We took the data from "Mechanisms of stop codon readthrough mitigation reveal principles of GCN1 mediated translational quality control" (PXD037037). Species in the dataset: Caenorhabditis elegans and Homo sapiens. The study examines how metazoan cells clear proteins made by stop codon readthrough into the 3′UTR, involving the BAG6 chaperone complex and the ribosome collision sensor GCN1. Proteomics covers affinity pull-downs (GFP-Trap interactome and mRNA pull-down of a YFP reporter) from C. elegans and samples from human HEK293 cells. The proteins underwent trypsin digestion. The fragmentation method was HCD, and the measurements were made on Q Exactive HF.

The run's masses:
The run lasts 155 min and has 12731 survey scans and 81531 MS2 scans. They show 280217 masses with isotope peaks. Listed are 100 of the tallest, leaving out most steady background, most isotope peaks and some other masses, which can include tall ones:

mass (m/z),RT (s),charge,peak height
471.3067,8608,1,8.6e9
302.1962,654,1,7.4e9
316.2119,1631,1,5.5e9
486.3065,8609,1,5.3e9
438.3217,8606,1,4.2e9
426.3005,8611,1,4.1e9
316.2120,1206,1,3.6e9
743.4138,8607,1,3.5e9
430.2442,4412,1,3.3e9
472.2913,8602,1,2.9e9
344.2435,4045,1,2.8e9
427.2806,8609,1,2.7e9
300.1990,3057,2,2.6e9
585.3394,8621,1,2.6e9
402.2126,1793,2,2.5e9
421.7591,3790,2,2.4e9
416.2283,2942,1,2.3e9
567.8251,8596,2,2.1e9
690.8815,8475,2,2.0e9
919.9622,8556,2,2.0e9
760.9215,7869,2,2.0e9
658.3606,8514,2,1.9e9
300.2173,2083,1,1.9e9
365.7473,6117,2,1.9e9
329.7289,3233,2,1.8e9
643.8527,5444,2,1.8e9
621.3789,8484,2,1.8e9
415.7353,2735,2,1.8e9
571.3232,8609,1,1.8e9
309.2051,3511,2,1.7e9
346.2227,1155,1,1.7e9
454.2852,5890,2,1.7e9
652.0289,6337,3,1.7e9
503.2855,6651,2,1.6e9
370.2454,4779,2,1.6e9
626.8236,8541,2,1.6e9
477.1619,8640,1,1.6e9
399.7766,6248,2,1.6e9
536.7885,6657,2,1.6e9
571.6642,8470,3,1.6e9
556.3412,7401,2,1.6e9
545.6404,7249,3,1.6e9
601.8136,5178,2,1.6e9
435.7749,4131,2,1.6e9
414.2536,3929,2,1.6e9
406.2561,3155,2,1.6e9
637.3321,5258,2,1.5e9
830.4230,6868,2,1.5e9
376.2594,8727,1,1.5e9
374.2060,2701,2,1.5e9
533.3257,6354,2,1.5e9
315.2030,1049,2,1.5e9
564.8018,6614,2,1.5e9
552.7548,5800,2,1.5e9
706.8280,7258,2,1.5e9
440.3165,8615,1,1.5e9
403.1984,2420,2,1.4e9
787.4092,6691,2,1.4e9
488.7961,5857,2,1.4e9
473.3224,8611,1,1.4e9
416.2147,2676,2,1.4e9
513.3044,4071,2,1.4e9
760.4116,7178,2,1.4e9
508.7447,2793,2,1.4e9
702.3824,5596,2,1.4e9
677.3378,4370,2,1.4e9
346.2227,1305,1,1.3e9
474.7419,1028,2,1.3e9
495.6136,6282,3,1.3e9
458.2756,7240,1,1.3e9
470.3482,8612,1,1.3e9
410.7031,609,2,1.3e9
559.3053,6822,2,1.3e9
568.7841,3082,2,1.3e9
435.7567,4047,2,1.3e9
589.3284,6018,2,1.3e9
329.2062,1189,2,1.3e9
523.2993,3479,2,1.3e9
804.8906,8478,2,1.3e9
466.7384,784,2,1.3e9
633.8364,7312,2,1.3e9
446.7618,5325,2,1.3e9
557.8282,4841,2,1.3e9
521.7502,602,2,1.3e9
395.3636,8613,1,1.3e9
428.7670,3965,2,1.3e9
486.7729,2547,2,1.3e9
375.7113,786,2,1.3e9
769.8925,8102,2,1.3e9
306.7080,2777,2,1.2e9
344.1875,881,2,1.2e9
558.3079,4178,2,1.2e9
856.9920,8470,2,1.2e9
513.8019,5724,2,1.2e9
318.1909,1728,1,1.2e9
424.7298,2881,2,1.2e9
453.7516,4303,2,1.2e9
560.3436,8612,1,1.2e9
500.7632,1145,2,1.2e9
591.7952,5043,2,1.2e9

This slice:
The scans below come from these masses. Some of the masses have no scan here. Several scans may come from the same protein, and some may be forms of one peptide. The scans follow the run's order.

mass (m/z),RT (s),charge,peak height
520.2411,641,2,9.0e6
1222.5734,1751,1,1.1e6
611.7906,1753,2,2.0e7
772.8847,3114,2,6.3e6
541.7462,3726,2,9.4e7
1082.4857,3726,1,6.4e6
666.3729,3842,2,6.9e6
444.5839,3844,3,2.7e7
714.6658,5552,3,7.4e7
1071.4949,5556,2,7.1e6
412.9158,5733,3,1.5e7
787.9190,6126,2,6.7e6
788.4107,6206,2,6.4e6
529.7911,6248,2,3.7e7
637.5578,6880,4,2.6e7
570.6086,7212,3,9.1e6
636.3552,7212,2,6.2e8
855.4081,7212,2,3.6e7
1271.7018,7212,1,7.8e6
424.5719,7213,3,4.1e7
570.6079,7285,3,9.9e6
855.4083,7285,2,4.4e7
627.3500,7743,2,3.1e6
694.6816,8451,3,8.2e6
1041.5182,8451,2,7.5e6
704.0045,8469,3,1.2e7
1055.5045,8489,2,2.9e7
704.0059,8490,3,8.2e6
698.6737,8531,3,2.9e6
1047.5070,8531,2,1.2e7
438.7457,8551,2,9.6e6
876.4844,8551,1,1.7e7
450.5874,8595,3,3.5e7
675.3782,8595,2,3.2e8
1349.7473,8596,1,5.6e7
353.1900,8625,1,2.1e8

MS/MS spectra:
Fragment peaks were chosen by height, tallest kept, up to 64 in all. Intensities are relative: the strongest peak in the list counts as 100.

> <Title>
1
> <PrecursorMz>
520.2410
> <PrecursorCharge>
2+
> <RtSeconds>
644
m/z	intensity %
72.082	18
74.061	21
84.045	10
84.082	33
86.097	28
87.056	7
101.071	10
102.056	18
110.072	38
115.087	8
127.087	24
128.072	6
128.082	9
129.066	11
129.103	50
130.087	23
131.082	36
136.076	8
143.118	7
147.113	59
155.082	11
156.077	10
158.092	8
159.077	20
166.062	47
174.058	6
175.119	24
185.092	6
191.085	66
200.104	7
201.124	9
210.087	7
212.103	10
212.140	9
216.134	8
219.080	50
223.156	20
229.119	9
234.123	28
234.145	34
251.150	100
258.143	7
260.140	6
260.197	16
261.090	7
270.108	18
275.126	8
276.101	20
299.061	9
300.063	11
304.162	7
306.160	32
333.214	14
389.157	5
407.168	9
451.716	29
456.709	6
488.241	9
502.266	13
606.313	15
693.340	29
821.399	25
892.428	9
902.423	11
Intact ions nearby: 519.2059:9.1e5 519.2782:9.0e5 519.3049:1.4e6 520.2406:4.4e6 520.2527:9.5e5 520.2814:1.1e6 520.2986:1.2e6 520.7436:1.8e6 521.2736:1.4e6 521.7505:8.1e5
Fragment annotation: y1 147.113, y2 234.145, y3 333.214, y6 606.313, y7 693.340, y9 821.399, y10 892.428, b2 219.080, b3 276.101, y1-H2O 129.103, y1-NH3 130.087, y2-H2O 216.134, b2-CH4SO 155.082, b3-CH4SO 212.103, a2 191.085, prec-CH4SO 2+ 488.241, int AGA 200.104, immonium V 72.082, immonium E-H2O 84.045, immonium K-NH3 84.082, immonium E 102.056
Call: M[Oxidation]AGASGSEVSK
Conf.: high, 99%

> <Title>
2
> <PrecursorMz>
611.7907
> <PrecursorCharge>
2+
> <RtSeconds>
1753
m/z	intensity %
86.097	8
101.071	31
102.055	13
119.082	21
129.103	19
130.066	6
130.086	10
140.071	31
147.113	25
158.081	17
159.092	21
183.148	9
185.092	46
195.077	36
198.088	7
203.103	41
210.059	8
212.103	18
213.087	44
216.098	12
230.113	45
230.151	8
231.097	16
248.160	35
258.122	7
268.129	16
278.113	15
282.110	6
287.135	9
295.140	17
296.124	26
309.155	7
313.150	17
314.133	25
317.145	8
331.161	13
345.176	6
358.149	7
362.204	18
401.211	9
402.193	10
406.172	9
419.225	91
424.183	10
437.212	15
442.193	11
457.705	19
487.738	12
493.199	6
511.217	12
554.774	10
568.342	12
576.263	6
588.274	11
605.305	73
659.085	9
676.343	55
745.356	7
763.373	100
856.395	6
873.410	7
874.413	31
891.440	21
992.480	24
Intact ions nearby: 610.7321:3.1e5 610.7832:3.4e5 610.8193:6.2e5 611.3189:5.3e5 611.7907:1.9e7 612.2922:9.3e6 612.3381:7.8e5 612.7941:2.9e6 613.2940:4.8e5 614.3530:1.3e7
Fragment annotation: y1 147.113, y2 248.160, y3 362.204, y4 419.225, y5 605.305, y6 676.343, y7 763.373, y8 891.440, y9 992.480, b2 231.097, y1-H2O 129.103, y1-NH3 130.086, y2-H2O 230.151, y3-NH3 345.176, y4-H2O 401.211, y5-NH3 588.274, y7-H2O 745.356, y8-NH3 874.413, y8-H2O 2+ 437.212, y9-H2O 2+ 487.738, b2-H2O 213.087, b3-H2O 314.133, b4-H2O 442.193, a1 102.055, a2 203.103, int QS-H2O 198.088, int TQ-H2O 212.103, int QS 216.098, int TQ 230.113, int AW 258.122, int QSA 287.135, int TTQ-H2O 313.150, int TQS 317.145, int TTQ 331.161, int WGN 358.149, immonium Q 101.071, immonium W 159.092
Call: ETTQSAWGNTK
Conf.: high, 99%

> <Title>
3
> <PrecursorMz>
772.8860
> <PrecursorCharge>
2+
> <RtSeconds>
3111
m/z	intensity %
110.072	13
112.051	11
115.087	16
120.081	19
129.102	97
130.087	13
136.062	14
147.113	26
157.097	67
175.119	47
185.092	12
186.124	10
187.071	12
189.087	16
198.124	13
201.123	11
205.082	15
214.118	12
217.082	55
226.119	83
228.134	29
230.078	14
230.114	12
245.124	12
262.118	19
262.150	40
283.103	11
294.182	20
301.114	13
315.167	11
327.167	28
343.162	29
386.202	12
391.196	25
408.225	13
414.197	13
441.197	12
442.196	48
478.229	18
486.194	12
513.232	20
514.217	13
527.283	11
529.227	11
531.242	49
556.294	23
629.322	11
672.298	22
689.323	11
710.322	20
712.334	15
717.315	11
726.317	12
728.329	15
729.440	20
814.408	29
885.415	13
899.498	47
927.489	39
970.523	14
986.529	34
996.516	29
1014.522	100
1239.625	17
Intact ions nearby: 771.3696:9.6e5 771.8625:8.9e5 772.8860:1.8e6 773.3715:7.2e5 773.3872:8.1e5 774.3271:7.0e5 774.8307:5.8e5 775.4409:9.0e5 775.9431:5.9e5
Fragment annotation: y2 205.082, y5 531.242, b5 629.322, b7 814.408, b8 927.489, b9 1014.522, b10 2+ 556.294, b11 1239.625, y2-H2O 187.071, y5-H2O 513.232, y5-NH3 514.217, b9-H2O 996.516, a8 899.498, a9 986.529, int PQT 327.167, int GQIS 386.202, int SPQT 414.197, int PQTD 442.196
Call: TIREEGQISPQTDA
Conf.: high, 99%

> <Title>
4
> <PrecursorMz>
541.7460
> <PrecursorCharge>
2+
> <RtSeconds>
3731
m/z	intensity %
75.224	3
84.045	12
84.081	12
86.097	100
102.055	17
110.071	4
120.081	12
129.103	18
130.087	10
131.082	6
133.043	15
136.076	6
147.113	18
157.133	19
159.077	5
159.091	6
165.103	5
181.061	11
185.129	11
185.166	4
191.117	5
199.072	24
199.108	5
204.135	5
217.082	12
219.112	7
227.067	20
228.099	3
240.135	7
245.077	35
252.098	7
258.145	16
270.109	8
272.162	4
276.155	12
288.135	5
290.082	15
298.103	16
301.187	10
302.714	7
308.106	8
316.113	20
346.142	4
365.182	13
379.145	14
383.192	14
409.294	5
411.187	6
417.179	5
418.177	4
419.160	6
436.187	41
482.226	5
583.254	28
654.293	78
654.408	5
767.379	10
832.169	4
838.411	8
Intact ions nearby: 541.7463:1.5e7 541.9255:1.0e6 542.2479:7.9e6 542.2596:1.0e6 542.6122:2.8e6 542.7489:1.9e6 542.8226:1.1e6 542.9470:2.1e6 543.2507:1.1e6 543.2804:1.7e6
Fragment annotation: y1 147.113, y2 276.155, y3 436.187, y4 583.254, y5 654.293, y6 767.379, y7 838.411, b2 245.077, b3 316.113, y1-H2O 129.103, y1-NH3 130.087, y2-H2O 258.145, y3-H2O 418.177, y3-NH3 419.160, b2-H2O 227.067, b3-H2O 298.103, b4-H2O 411.187, b5-H2O 482.226, a1 102.055, a2 217.082, int AI-CO 157.133, int AI 185.129, int AF-CO 191.117, int AF 219.112, int C[Carbamidomethyl]E 290.082, int FC[Carbamidomethyl] 308.106, int AFC[Carbamidomethyl] 379.145, immonium E-H2O 84.045, immonium K-NH3 84.081, immonium L/I 86.097, immonium F 120.081, immonium C(cam) 133.043
Call: EDAIAFC[Carbamidomethyl]EK
Conf.: high, 99%

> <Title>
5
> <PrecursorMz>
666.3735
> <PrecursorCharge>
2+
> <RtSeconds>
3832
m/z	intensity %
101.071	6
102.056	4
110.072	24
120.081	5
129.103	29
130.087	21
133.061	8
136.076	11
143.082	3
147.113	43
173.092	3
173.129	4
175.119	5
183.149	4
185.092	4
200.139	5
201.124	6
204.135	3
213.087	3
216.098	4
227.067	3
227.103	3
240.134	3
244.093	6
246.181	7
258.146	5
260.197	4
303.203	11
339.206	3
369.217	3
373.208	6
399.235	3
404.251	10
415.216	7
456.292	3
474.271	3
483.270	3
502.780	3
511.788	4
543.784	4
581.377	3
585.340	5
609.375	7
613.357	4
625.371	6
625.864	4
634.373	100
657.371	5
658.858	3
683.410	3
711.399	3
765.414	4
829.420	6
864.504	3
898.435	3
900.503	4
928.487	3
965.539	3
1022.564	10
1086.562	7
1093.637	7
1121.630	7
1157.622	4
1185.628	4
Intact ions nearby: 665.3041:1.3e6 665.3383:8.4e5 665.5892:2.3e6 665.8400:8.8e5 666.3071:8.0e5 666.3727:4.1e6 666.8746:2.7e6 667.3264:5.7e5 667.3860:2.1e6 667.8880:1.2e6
Fragment annotation: y1 147.113, y2 246.181, y3 303.203, y4 404.251, b2 201.124, b4 456.292, b5 585.340, b7 829.420, b7 2+ 415.216, b8 928.487, b10 1086.562, b10 2+ 543.784, b11 1185.628, y1-H2O 129.103, y1-NH3 130.087, y7-CH4SO 683.410, b9-CH4SO 965.539, b10-CH4SO 1022.564, b11-CH4SO 1121.630, a2 173.129, a8 900.503, prec-CH4SO 2+ 634.373, prec-H2O 2+ 657.371, int VTG-H2O 240.134, int VTG 258.146, immonium E 102.056
Call: LSVREPM[Oxidation]VTGVK
Conf.: high, 99%

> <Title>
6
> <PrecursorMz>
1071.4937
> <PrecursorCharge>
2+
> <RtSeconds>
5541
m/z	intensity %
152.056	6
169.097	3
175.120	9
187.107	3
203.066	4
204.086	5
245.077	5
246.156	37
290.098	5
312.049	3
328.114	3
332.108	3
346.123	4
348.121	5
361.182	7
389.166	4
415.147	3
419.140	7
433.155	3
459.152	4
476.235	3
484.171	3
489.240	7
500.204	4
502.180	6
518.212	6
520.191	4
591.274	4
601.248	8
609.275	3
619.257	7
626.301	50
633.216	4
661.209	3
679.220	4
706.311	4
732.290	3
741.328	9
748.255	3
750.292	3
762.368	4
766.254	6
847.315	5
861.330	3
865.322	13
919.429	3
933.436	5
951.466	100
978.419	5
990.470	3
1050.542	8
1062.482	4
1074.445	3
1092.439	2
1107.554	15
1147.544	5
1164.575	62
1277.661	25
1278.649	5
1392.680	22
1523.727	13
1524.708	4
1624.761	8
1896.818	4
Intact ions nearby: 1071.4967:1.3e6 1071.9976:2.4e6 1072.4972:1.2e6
Fragment annotation: y1 175.120, y2 246.156, y3 361.182, y4 489.240, y5 626.301, y6 741.328, y8 951.466, y9 1050.542, y10 1107.554, y11 1164.575, y12 1277.661, y13 1392.680, y14 1523.727, y14 2+ 762.368, y15 1624.761, b2 187.107, b4 389.166, b5 518.212, b6 619.257, b7 750.292, b8 865.322, b9 978.419, b11 1092.439, b18 1896.818, y5-NH3 609.275, y11-NH3 1147.544, b2-H2O 169.097, b5-H2O 500.204, b6-H2O 601.248, b7-H2O 732.290, b8-H2O 847.315, b11-H2O 1074.445, prec-H2O 2+ 1062.482, int SD 203.066, int DE 245.077, int SSD 290.098, int DET-H2O 328.114, int SDE 332.108, int DET 346.123, int TMD 348.121, int SSDE 419.140, int SDET 433.155, int PLDHQD 706.311
Call: VSSDETMDIGGVPLDHQDAR
Conf.: high, 99%

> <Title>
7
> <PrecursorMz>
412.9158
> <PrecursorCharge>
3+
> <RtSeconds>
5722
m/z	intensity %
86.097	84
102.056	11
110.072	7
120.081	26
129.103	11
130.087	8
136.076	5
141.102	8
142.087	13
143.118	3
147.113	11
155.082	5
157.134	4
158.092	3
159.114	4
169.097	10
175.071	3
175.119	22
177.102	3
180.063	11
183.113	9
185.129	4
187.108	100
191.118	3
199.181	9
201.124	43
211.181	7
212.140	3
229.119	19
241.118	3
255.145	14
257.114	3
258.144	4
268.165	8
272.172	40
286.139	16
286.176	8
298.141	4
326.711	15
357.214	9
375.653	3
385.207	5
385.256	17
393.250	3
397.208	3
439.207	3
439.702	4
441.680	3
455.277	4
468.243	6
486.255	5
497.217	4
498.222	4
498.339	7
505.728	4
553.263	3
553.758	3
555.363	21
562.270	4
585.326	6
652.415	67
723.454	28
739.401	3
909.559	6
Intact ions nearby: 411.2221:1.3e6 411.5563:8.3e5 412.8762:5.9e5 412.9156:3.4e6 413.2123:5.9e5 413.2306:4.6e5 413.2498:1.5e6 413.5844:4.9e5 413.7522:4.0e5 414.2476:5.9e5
Fragment annotation: y1 175.119, y2 272.172, y3 385.256, y4 498.339, y5 555.363, y6 652.415, y6 2+ 326.711, y7 723.454, y8 909.559, y8 2+ 455.277, b2 229.119, b5 585.326, b7 739.401, y1-NH3 158.092, y2-NH3 255.145, a2 201.124, int AP-CO 141.102, int PG 155.082, int AP 169.097, int K[Carboxymethyl]A 258.144, int PGI 268.165, int VK[Carboxymethyl] 286.176, int VK[Carboxymethyl]A 357.214, int EVK[Carboxymethyl]A 486.255, immonium L/I 86.097, immonium E 102.056
Call: VEVK[Carboxymethyl]APGIIPR
Conf.: medium, 75%

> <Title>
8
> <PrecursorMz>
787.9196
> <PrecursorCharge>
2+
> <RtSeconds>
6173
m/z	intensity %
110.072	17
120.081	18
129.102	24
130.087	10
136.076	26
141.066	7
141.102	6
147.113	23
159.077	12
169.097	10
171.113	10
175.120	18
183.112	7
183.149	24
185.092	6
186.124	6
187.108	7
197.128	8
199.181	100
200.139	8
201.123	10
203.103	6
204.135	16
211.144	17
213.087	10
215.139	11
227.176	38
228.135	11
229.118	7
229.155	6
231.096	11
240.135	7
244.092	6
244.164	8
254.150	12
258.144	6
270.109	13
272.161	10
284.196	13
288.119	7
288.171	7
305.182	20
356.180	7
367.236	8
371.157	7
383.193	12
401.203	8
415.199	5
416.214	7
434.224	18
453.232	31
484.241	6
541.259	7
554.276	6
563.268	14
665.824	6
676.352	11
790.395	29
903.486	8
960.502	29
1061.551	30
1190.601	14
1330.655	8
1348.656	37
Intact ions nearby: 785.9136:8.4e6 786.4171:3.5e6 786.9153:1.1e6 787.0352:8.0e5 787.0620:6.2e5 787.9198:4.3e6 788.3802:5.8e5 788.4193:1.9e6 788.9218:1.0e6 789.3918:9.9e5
Fragment annotation: y1 147.113, y2 204.135, y3 305.182, y4 434.224, y5 563.268, y6 676.352, y7 790.395, y8 903.486, y9 960.502, y10 1061.551, y11 1190.601, y13 1348.656, b2 227.176, b3 284.196, y1-H2O 129.102, y1-NH3 130.087, y2-H2O 186.124, y2-NH3 187.108, y4-H2O 416.214, y13-H2O 1330.655, y13-H2O 2+ 665.824, b4-H2O 367.236, a2 199.181, int GT-H2O 141.066, int GT 159.077, int LG 171.113, int IN-CO 200.139, int TE-CO 203.103, int TE-H2O 213.087, int IN 228.135, int TE 231.096, int LGT-H2O 254.150, int GTE-H2O 270.109, int LGT 272.161, int GTE 288.119, int LGTE 401.203
Call: ILGTETGINLEETGK
Conf.: high, 99%

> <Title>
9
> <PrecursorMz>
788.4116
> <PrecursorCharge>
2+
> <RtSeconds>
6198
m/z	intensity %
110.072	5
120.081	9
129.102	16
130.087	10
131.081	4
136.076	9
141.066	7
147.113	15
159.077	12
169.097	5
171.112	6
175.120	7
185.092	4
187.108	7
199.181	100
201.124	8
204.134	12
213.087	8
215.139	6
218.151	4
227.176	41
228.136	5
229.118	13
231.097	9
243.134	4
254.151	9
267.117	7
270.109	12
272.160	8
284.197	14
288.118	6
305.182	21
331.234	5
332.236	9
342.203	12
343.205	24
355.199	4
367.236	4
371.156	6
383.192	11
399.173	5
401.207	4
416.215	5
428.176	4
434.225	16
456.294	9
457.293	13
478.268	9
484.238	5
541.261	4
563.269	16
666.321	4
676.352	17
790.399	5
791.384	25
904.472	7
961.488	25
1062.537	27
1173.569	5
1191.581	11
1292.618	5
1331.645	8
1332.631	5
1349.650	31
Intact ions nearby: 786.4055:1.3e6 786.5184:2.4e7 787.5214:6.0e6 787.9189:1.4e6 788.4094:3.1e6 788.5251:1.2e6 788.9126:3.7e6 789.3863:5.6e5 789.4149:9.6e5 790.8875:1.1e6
Relative to scan 8, the neutral mass is about 0.98 Da heavier. The peaks in common include that scan's b2, b3, y1, y2, y3, y4, y5 and y6. Moved by the same mass: scan 8's y7 to 791.384, y8 to 904.472, y9 to 961.488, y10 to 1062.537, y11 to 1191.581.
Fragment annotation: y1 147.113, y2 204.134, y3 305.182, y4 434.225, y5 563.269, y6 676.352, y7 791.384, y8 904.472, y9 961.488, y10 1062.537, y11 1191.581, y12 1292.618, y13 1349.650, b2 227.176, b3 284.197, y1-H2O 129.102, y1-NH3 130.087, y2-NH3 187.108, y4-H2O 416.215, y11-H2O 1173.569, y13-H2O 1331.645, y13-NH3 1332.631, y13-H2O 2+ 666.321, b4-H2O 367.236, a2 199.181, int GT-CO 131.081, int GT-H2O 141.066, int GT 159.077, int LG 171.112, int IN[Deamidated]-CO 201.124, int TE-H2O 213.087, int LE-CO 215.139, int IN[Deamidated] 229.118, int TE 231.097, int LE 243.134, int LGT-H2O 254.151, int GTE-H2O 270.109, int LGT 272.160, int GTE 288.118, int IN[Deamidated]L 342.203, int LGTE 401.207
Call: ILGTETGIN[Deamidated]LEETGK
Conf.: high, 98%

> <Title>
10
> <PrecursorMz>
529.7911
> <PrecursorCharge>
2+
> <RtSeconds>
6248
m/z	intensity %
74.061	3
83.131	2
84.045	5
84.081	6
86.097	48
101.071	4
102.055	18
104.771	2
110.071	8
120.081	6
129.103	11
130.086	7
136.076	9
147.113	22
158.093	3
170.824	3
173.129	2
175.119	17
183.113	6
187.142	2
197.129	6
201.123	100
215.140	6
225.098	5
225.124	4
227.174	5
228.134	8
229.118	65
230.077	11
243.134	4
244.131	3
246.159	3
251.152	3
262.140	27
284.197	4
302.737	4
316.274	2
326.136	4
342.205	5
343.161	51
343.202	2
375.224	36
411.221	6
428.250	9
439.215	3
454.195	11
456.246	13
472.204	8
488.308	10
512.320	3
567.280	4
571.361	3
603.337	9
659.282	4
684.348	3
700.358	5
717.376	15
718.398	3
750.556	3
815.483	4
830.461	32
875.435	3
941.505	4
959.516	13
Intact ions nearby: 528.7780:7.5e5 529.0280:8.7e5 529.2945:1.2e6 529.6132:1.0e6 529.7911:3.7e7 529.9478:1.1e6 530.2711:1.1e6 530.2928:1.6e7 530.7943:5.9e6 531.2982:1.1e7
Fragment annotation: y1 147.113, y2 262.140, y3 375.224, y4 488.308, y5 603.337, y6 717.376, y7 830.461, b2 229.118, b3 342.205, b4 456.246, y1-H2O 129.103, y1-NH3 130.086, y2-H2O 244.131, y6-NH3 700.358, y8-H2O 941.505, b4-NH3 439.215, a2 201.123, a4 428.250, int EL-CO 215.140, int EL-H2O 225.124, int IL 227.174, int LN 228.134, int ND 230.077, int EL 243.134, int LND 343.161, int ELND 472.204, immonium E-H2O 84.045, immonium K-NH3 84.081, immonium L/I 86.097, immonium E 102.055
Call: VELNDILDK
Conf.: high, 99%

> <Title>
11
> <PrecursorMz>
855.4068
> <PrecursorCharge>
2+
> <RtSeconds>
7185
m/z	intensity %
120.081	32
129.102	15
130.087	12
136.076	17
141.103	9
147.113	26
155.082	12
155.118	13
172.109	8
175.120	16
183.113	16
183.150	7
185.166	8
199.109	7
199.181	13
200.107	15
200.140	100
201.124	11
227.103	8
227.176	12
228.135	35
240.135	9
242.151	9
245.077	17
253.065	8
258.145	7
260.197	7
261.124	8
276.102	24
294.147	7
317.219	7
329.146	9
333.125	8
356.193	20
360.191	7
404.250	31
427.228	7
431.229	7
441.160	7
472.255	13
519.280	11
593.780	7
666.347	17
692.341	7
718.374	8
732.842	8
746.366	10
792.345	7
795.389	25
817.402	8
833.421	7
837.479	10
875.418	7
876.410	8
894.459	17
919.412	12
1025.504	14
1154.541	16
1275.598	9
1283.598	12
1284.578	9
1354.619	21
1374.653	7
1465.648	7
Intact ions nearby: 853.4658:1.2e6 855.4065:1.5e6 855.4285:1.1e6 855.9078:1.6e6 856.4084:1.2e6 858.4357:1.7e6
Fragment annotation: y1 147.113, y2 260.197, y3 317.219, y4 404.250, y5 519.280, y6 666.347, y7 795.389, y8 894.459, y9 1025.504, y10 1154.541, y11 1283.598, y12 1354.619, b2 228.135, b3 356.193, b4 427.228, y1-H2O 129.102, y1-NH3 130.087, y13-NH3 1465.648, y13-H2O 2+ 732.842, a2 200.140, int SGI-H2O 240.135, int IQ 242.151, int SGI 258.145, int QAE 329.146, immonium F 120.081
Call: NIQAEEMVEFDSGIK
Conf.: high, 99%

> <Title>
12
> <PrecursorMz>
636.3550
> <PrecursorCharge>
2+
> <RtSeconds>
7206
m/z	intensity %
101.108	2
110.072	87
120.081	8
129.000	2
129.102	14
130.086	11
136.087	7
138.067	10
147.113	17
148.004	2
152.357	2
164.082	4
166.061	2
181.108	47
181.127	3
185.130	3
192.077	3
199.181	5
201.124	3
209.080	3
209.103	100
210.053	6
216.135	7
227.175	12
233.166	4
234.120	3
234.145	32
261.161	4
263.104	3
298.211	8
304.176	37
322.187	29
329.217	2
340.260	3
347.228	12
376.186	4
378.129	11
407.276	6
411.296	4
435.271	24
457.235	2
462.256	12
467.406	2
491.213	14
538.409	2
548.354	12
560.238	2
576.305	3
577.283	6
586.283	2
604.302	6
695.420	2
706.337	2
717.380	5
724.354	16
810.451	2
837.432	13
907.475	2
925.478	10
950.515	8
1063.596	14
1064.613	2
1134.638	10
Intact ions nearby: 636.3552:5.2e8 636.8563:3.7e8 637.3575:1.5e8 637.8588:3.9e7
Fragment annotation: y1 147.113, y2 234.145, y3 347.228, y4 462.256, y5 577.283, y6 724.354, y7 837.432, y8 950.515, y9 1063.596, y10 1134.638, b2 209.103, b3 322.187, b4 435.271, b5 548.354, b6 695.420, b7 810.451, b8 925.478, y1-H2O 129.102, y1-NH3 130.086, y2-H2O 216.135, y3-H2O 329.217, y6-H2O 706.337, b3-H2O 304.176, b8-H2O 907.475, a2 181.108, a4 407.276, int AL 185.130, int LI-CO 199.181, int LS 201.124, int LI 227.175, int IF-CO 233.166, int IF 261.161, int FD 263.104, int ALI 298.211, int LII 340.260, int IFD 376.186, int FDD 378.129, int ALII 411.296, int IFDD 491.213, immonium K 101.108, immonium H 110.072, immonium F 120.081
Call: HALIIFDDLSK
Conf.: high, 99%

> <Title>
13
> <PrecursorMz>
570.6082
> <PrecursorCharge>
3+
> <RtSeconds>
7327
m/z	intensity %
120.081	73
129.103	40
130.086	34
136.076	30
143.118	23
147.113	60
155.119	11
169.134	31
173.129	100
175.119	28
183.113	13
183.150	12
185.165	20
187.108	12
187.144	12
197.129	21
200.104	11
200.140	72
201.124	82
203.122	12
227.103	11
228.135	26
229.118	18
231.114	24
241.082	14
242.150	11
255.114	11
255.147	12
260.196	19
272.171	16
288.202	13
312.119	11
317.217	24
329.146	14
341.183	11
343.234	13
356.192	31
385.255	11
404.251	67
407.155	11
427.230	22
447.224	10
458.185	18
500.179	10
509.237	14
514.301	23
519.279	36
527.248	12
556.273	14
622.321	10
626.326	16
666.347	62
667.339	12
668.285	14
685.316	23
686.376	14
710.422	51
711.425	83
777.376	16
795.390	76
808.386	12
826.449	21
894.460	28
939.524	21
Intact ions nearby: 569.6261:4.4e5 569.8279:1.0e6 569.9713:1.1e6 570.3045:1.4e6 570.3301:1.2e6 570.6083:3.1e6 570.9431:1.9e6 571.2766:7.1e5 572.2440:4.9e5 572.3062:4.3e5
The same neutral mass as scan 11, at another charge, but 2 min later. Shared peaks include that scan's y1, y2, y3, y4, y5, y6, y7 and y8.
Fragment annotation: y1 147.113, y2 260.196, y3 317.217, y4 404.251, y5 519.279, y6 666.347, y7 795.390, y8 894.460, b2 228.135, b3 356.192, b4 427.230, b5 556.273, b6 685.316, y1-H2O 129.103, y1-NH3 130.086, y7-H2O 777.376, b6-NH3 668.285, a2 200.140, int QA 200.104, int VE-CO 201.124, int VE 229.118, int IQ 242.150, int QAE 329.146, int FDSG 407.155, immonium F 120.081
Call: NIQAEEMVEFDSGIK
Conf.: high, 99%

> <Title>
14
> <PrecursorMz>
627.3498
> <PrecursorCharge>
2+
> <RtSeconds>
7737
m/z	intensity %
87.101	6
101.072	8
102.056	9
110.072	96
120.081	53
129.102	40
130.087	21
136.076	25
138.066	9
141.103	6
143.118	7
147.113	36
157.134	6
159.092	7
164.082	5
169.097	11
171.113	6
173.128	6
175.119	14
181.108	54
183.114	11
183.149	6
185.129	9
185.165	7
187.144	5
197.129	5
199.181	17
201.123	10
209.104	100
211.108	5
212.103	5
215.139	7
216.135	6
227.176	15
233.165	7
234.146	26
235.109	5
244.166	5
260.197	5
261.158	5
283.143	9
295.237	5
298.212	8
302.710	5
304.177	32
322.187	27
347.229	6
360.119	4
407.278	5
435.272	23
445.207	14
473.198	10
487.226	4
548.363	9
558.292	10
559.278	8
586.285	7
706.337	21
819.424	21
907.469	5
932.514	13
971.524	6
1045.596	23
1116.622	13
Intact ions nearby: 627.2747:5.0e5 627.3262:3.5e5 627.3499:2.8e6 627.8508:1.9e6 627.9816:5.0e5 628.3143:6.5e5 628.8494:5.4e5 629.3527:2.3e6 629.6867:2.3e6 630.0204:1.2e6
Fragment annotation: y1 147.113, y2 234.146, y3 347.229, y5 559.278, y6 706.337, y7 819.424, y8 932.514, y9 1045.596, y10 1116.622, b2 209.104, b3 322.187, b4 435.272, b5 548.363, b8 907.469, y1-H2O 129.102, y1-NH3 130.087, y2-H2O 216.135, b3-H2O 304.177, a2 181.108, a4 407.278, int AL-CO 157.134, int LS-CO 173.128, int LS-H2O 183.114, int AL 185.129, int LI-CO 199.181, int LS 201.123, int LI 227.176, int IF-CO 233.165, int IF 261.158, int ALI 298.212, int FD[Dehydrated]D 360.119, immonium H 110.072, immonium F 120.081
Call: HALIIFD[Dehydrated]DLSK
Conf.: low, 45%
Not ruled out: HALIIFDD[Dehydrated]LSK [low, 45%]

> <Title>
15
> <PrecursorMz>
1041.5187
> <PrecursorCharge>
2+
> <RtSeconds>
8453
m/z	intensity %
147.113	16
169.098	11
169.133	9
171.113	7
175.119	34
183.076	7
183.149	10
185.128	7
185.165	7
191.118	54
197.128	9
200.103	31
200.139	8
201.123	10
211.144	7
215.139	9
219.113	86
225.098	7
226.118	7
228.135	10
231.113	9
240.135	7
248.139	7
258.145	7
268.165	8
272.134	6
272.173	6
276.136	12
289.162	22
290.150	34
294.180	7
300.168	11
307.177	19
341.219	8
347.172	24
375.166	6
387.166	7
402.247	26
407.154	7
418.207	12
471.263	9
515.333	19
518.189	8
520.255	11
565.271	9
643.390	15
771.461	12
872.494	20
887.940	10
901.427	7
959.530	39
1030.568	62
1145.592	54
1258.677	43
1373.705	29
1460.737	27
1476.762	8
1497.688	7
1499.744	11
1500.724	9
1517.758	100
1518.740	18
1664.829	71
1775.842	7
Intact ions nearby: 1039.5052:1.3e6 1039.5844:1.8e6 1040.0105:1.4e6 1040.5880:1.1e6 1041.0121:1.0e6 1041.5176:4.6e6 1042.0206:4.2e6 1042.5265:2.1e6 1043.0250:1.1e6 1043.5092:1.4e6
Fragment annotation: y1 175.119, y2 289.162, y3 402.247, y4 515.333, y5 643.390, y7 872.494, y8 959.530, y9 1030.568, y10 1145.592, y11 1258.677, y12 1373.705, y13 1460.737, y14 1517.758, y15 1664.829, b2 219.113, b3 290.150, b4 418.207, y14-H2O 1499.744, y14-NH3 1500.724, y16-H2O 2+ 887.940, a2 191.118, int AQ 200.103, int LN-CO 200.139, int LN 228.135, int QF-CO 248.139, int QF 276.136, int LLN 341.219, int FAQ 347.172, int FGSD 407.154
Call: AFAQFGSDLDASTQQLLNR
Conf.: high, 99%

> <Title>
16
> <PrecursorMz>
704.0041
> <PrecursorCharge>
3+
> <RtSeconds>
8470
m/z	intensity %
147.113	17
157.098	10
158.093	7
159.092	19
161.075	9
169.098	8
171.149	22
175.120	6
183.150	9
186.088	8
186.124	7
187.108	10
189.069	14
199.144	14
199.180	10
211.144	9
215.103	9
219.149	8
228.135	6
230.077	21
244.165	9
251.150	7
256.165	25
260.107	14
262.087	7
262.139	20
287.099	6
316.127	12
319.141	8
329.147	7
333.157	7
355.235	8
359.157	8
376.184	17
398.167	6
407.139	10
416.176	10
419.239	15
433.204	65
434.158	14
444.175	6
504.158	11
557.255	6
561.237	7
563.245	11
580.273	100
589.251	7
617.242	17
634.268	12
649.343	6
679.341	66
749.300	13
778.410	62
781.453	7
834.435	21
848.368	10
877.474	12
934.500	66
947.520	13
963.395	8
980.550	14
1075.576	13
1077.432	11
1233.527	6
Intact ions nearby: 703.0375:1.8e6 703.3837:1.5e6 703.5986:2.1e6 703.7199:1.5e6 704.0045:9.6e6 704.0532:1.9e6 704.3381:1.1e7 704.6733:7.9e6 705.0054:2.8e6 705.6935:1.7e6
Fragment annotation: y1 147.113, y2 262.139, y3 376.184, y4 433.204, y5 580.273, y6 679.341, y7 778.410, y8 877.474, y9 934.500, b2 189.069, b3 260.107, b4 407.139, b6 634.268, b7 749.300, b8 848.368, b9 963.395, b10 1077.432, b12 1233.527, y3-NH3 359.157, y4-NH3 416.176, y5-NH3 563.245, b5-NH3 504.158, b6-NH3 617.242, a2 161.075, int VG 157.098, int VV-CO 171.149, int DV-CO 187.108, int VV 199.144, int DV 215.103, int NL 228.135, int DN 230.077, int VGV 256.165, int M[Oxidation]N 262.087, int GND 287.099, int FGN 319.141, int VDN 329.147, int VGVV 355.235, int DVDN 444.175
Call: GMAM[Oxidation]NLDVDNVGVVVFGNDK
Conf.: high, 99%

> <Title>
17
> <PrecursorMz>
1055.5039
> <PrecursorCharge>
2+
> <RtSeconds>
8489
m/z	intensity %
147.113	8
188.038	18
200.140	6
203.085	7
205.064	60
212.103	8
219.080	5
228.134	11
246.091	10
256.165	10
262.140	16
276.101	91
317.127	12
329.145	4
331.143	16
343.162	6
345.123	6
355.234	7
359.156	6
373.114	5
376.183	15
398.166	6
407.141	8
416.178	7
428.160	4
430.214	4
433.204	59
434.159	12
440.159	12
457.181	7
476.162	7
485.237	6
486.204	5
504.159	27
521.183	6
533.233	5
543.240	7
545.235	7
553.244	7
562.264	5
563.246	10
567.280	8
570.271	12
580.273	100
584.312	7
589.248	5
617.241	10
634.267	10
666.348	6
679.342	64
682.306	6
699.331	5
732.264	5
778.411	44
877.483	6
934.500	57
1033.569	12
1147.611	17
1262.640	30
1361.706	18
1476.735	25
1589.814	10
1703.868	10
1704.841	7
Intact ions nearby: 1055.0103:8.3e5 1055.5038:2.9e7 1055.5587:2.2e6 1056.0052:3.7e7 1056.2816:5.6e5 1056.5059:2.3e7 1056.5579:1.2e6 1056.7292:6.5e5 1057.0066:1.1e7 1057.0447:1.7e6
The same neutral mass as scan 16, at another charge and at about the same time. A modification may sit on another residue here, which would move the fragments between the two sites. The peaks in common include that scan's y2, y3, y4, y5, y6, y7, y8 and y9.
Fragment annotation: y1 147.113, y2 262.140, y3 376.183, y4 433.204, y5 580.273, y6 679.342, y7 778.411, y8 877.483, y9 934.500, y10 1033.569, y11 1147.611, y12 1262.640, y13 1361.706, y14 1476.735, y15 1589.814, y16 1703.868, b2 205.064, b3 276.101, b4 407.141, b5 521.183, b6 634.267, y3-NH3 359.156, y4-NH3 416.178, y5-H2O 562.264, y5-NH3 563.246, b3-CH4SO 212.103, b5-NH3 504.159, b6-CH4SO 570.271, b6-NH3 617.241, b7-NH3 732.264, int NL-CO 200.140, int AM 203.085, int M[Oxidation]A 219.080, int NL 228.134, int MN 246.091, int VGV 256.165, int AMN 317.127, int VDN 329.145, int NLD 343.162, int VGVV 355.234, int AMNL 430.214
Call: GM[Oxidation]AMNLDVDNVGVVVFGNDK
Conf.: high, 99%

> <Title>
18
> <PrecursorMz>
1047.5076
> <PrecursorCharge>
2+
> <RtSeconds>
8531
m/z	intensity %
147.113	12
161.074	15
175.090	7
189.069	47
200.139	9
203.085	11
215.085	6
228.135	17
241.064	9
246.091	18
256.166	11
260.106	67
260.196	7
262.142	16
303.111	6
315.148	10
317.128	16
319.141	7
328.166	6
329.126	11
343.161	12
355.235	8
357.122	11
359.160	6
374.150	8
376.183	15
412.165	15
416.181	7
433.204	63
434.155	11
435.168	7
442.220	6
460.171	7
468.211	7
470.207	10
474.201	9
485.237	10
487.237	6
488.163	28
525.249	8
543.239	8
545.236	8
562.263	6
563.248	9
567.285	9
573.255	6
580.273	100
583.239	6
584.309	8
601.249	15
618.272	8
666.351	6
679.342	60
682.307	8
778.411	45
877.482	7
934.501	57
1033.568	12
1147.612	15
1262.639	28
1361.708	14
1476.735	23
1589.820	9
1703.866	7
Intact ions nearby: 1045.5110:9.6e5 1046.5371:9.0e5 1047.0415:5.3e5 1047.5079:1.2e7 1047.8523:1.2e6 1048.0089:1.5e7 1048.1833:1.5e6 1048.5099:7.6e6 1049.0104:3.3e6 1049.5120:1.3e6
Compared with scan 16, this peptide measures about 15.99 Da lighter. Shared peaks include scan 16's y2, y3, y4, y5, y6, y7, y8 and y9. Shifted by that mass: that scan's b6 to 618.272.
Fragment annotation: y1 147.113, y2 262.142, y3 376.183, y4 433.204, y5 580.273, y6 679.342, y7 778.411, y8 877.482, y9 934.501, y10 1033.568, y11 1147.612, y12 1262.639, y13 1361.708, y14 1476.735, y15 1589.820, y16 1703.866, b2 189.069, b3 260.106, b6 618.272, y3-NH3 359.160, y4-NH3 416.181, y5-H2O 562.263, y5-NH3 563.248, b5-NH3 488.163, b6-NH3 601.249, a2 161.074, int MA-CO 175.090, int NL-CO 200.139, int MA 203.085, int NL 228.135, int MN 246.091, int VGV 256.166, int AMN 317.128, int FGN 319.141, int NLD 343.161, int VGVV 355.235, int MNLD 474.201
Call: GMAMNLDVDNVGVVVFGNDK
Conf.: high, 99%

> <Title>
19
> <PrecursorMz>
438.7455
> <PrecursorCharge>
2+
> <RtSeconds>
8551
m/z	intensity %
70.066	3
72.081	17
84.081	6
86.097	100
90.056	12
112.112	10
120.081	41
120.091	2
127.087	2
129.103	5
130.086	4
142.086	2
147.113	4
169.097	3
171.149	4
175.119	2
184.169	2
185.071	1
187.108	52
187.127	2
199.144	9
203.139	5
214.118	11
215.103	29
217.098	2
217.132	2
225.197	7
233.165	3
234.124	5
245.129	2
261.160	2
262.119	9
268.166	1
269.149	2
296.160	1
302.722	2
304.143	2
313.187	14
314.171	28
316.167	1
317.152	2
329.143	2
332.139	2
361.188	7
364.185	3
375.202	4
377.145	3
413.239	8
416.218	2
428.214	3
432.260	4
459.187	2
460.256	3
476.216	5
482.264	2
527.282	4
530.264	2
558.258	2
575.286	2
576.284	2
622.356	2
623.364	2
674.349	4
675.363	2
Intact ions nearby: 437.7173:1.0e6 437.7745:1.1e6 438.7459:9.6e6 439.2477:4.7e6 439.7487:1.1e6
Fragment annotation: y1 90.056, y2 203.139, b2 215.103, b3 314.171, b4 413.239, b5 527.282, b6 674.349, b3-H2O 296.160, a2 187.108, int VV-CO 171.149, int VV 199.144, int VN 214.118, int FL-CO 233.165, int NF-CO 234.124, int FL 261.160, int NF 262.119, int VVN 313.187, int VNF 361.188, int NFL 375.202, int VVNF 460.256, immonium V 72.081, immonium L/I 86.097, immonium F 120.081
Call: DVVVNFLA
Conf.: high, 98%

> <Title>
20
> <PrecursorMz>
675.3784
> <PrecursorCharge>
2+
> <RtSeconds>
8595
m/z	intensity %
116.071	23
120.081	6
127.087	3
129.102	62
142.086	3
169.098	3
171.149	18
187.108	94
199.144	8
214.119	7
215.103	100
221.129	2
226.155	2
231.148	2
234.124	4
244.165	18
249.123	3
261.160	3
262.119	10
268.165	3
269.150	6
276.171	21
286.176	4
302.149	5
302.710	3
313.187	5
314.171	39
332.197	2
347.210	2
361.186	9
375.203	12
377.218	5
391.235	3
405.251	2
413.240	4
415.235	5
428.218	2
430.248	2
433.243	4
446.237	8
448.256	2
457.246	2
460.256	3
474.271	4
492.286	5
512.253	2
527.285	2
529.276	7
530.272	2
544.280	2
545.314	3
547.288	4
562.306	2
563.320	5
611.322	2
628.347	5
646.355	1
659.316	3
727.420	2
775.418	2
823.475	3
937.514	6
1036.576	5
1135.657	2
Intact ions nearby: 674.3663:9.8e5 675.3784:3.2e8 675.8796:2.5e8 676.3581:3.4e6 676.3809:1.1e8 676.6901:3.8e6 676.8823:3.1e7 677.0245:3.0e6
Against scan 19, the neutral mass is about 473.27 Da heavier. The peaks in common include that scan's b2, b3, b4 and b5. Shifted by that mass: scan 19's y1 to 563.320 (y5 here).
Fragment annotation: y1 116.071, y2 244.165, y3 391.235, y4 492.286, y5 563.320, y7 823.475, y8 937.514, y9 1036.576, y10 1135.657, b2 215.103, b3 314.171, b4 413.240, b5 527.285, y2-H2O 226.155, y4-H2O 474.271, y5-H2O 545.314, y8-H2O 2+ 460.256, a2 187.108, a3 286.176, int VV-CO 171.149, int VV 199.144, int VN 214.119, int TF-CO 221.129, int NF-CO 234.124, int TF 249.123, int FL 261.160, int NF 262.119, int FK 276.171, int VVN 313.187, int FLA 332.197, int VNF 361.186, int NFL 375.203, int TFK 377.218, int FLAT 433.243, int NFLA 446.237, int ATFK 448.256, immonium F 120.081
Call: DVVVNFLATFKP
Conf.: high, 99%

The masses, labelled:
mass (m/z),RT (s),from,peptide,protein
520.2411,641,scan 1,M[Oxidation]AGASGSEVSK,atp-1
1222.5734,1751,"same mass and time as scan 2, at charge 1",ETTQSAWGNTK,lpd-5
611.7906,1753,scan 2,ETTQSAWGNTK,lpd-5
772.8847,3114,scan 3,TIREEGQISPQTDA,atp-1
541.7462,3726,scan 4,EDAIAFC[Carbamidomethyl]EK,lpd-5
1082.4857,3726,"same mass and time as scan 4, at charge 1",EDAIAFC[Carbamidomethyl]EK,lpd-5
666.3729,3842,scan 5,LSVREPM[Oxidation]VTGVK,atp-1
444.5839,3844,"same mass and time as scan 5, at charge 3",LSVREPM[Oxidation]VTGVK,atp-1
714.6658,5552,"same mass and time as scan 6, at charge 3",VSSDETMDIGGVPLDHQDAR,lpd-5
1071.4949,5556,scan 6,VSSDETMDIGGVPLDHQDAR,lpd-5
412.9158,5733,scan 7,VEVK[Carboxymethyl]APGIIPR (uncertain),"atp-1, if the peptide is right"
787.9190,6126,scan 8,ILGTETGINLEETGK,atp-1
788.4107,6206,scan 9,ILGTETGIN[Deamidated]LEETGK,atp-1
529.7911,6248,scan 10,VELNDILDK,lpd-5
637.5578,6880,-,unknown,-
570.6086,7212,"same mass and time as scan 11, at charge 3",NIQAEEMVEFDSGIK,atp-1
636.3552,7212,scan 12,HALIIFDDLSK,atp-1
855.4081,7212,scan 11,NIQAEEMVEFDSGIK,atp-1
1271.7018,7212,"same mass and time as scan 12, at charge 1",HALIIFDDLSK,atp-1
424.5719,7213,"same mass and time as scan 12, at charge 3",HALIIFDDLSK,atp-1
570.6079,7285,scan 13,NIQAEEMVEFDSGIK,atp-1
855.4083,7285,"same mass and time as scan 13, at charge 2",NIQAEEMVEFDSGIK,atp-1
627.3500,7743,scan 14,HALIIFD[Dehydrated]DLSK (site uncertain),atp-1
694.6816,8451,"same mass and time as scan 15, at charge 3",AFAQFGSDLDASTQQLLNR,atp-1
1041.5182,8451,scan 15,AFAQFGSDLDASTQQLLNR,atp-1
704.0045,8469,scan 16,GMAM[Oxidation]NLDVDNVGVVVFGNDK,atp-1
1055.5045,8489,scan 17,GM[Oxidation]AMNLDVDNVGVVVFGNDK,atp-1
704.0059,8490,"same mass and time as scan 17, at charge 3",GM[Oxidation]AMNLDVDNVGVVVFGNDK,atp-1
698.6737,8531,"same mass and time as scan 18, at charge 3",GMAMNLDVDNVGVVVFGNDK,atp-1
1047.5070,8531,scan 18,GMAMNLDVDNVGVVVFGNDK,atp-1
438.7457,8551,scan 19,DVVVNFLA,atp-1
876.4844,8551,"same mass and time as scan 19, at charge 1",DVVVNFLA,atp-1
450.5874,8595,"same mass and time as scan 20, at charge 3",DVVVNFLATFKP,atp-1
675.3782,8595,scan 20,DVVVNFLATFKP,atp-1
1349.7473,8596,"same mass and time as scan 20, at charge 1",DVVVNFLATFKP,atp-1
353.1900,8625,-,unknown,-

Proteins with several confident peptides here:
- Scans 1, 3, 5, 8, 9, 11, 12, 13, 14, 15, 16, 17, 18, 19 and 20: 10 peptides of ATP synthase subunit alpha, mitochondrial (atp-1, Q9XXK1). These scans cover residues 28-38, 44-58, 74-108, 168-179, 291-301, 430-448, 510-523 and 527-538 of its 538 residues. Scan 7 may belong here too.
- Scans 2, 4, 6 and 10: 4 peptides of NADH dehydrogenase [ubiquinone] iron-sulfur protein 4, mitochondrial (lpd-5, Q9N4L8). These scans cover residues 38-46, 55-74, 84-94 and 133-141 of its 176 residues.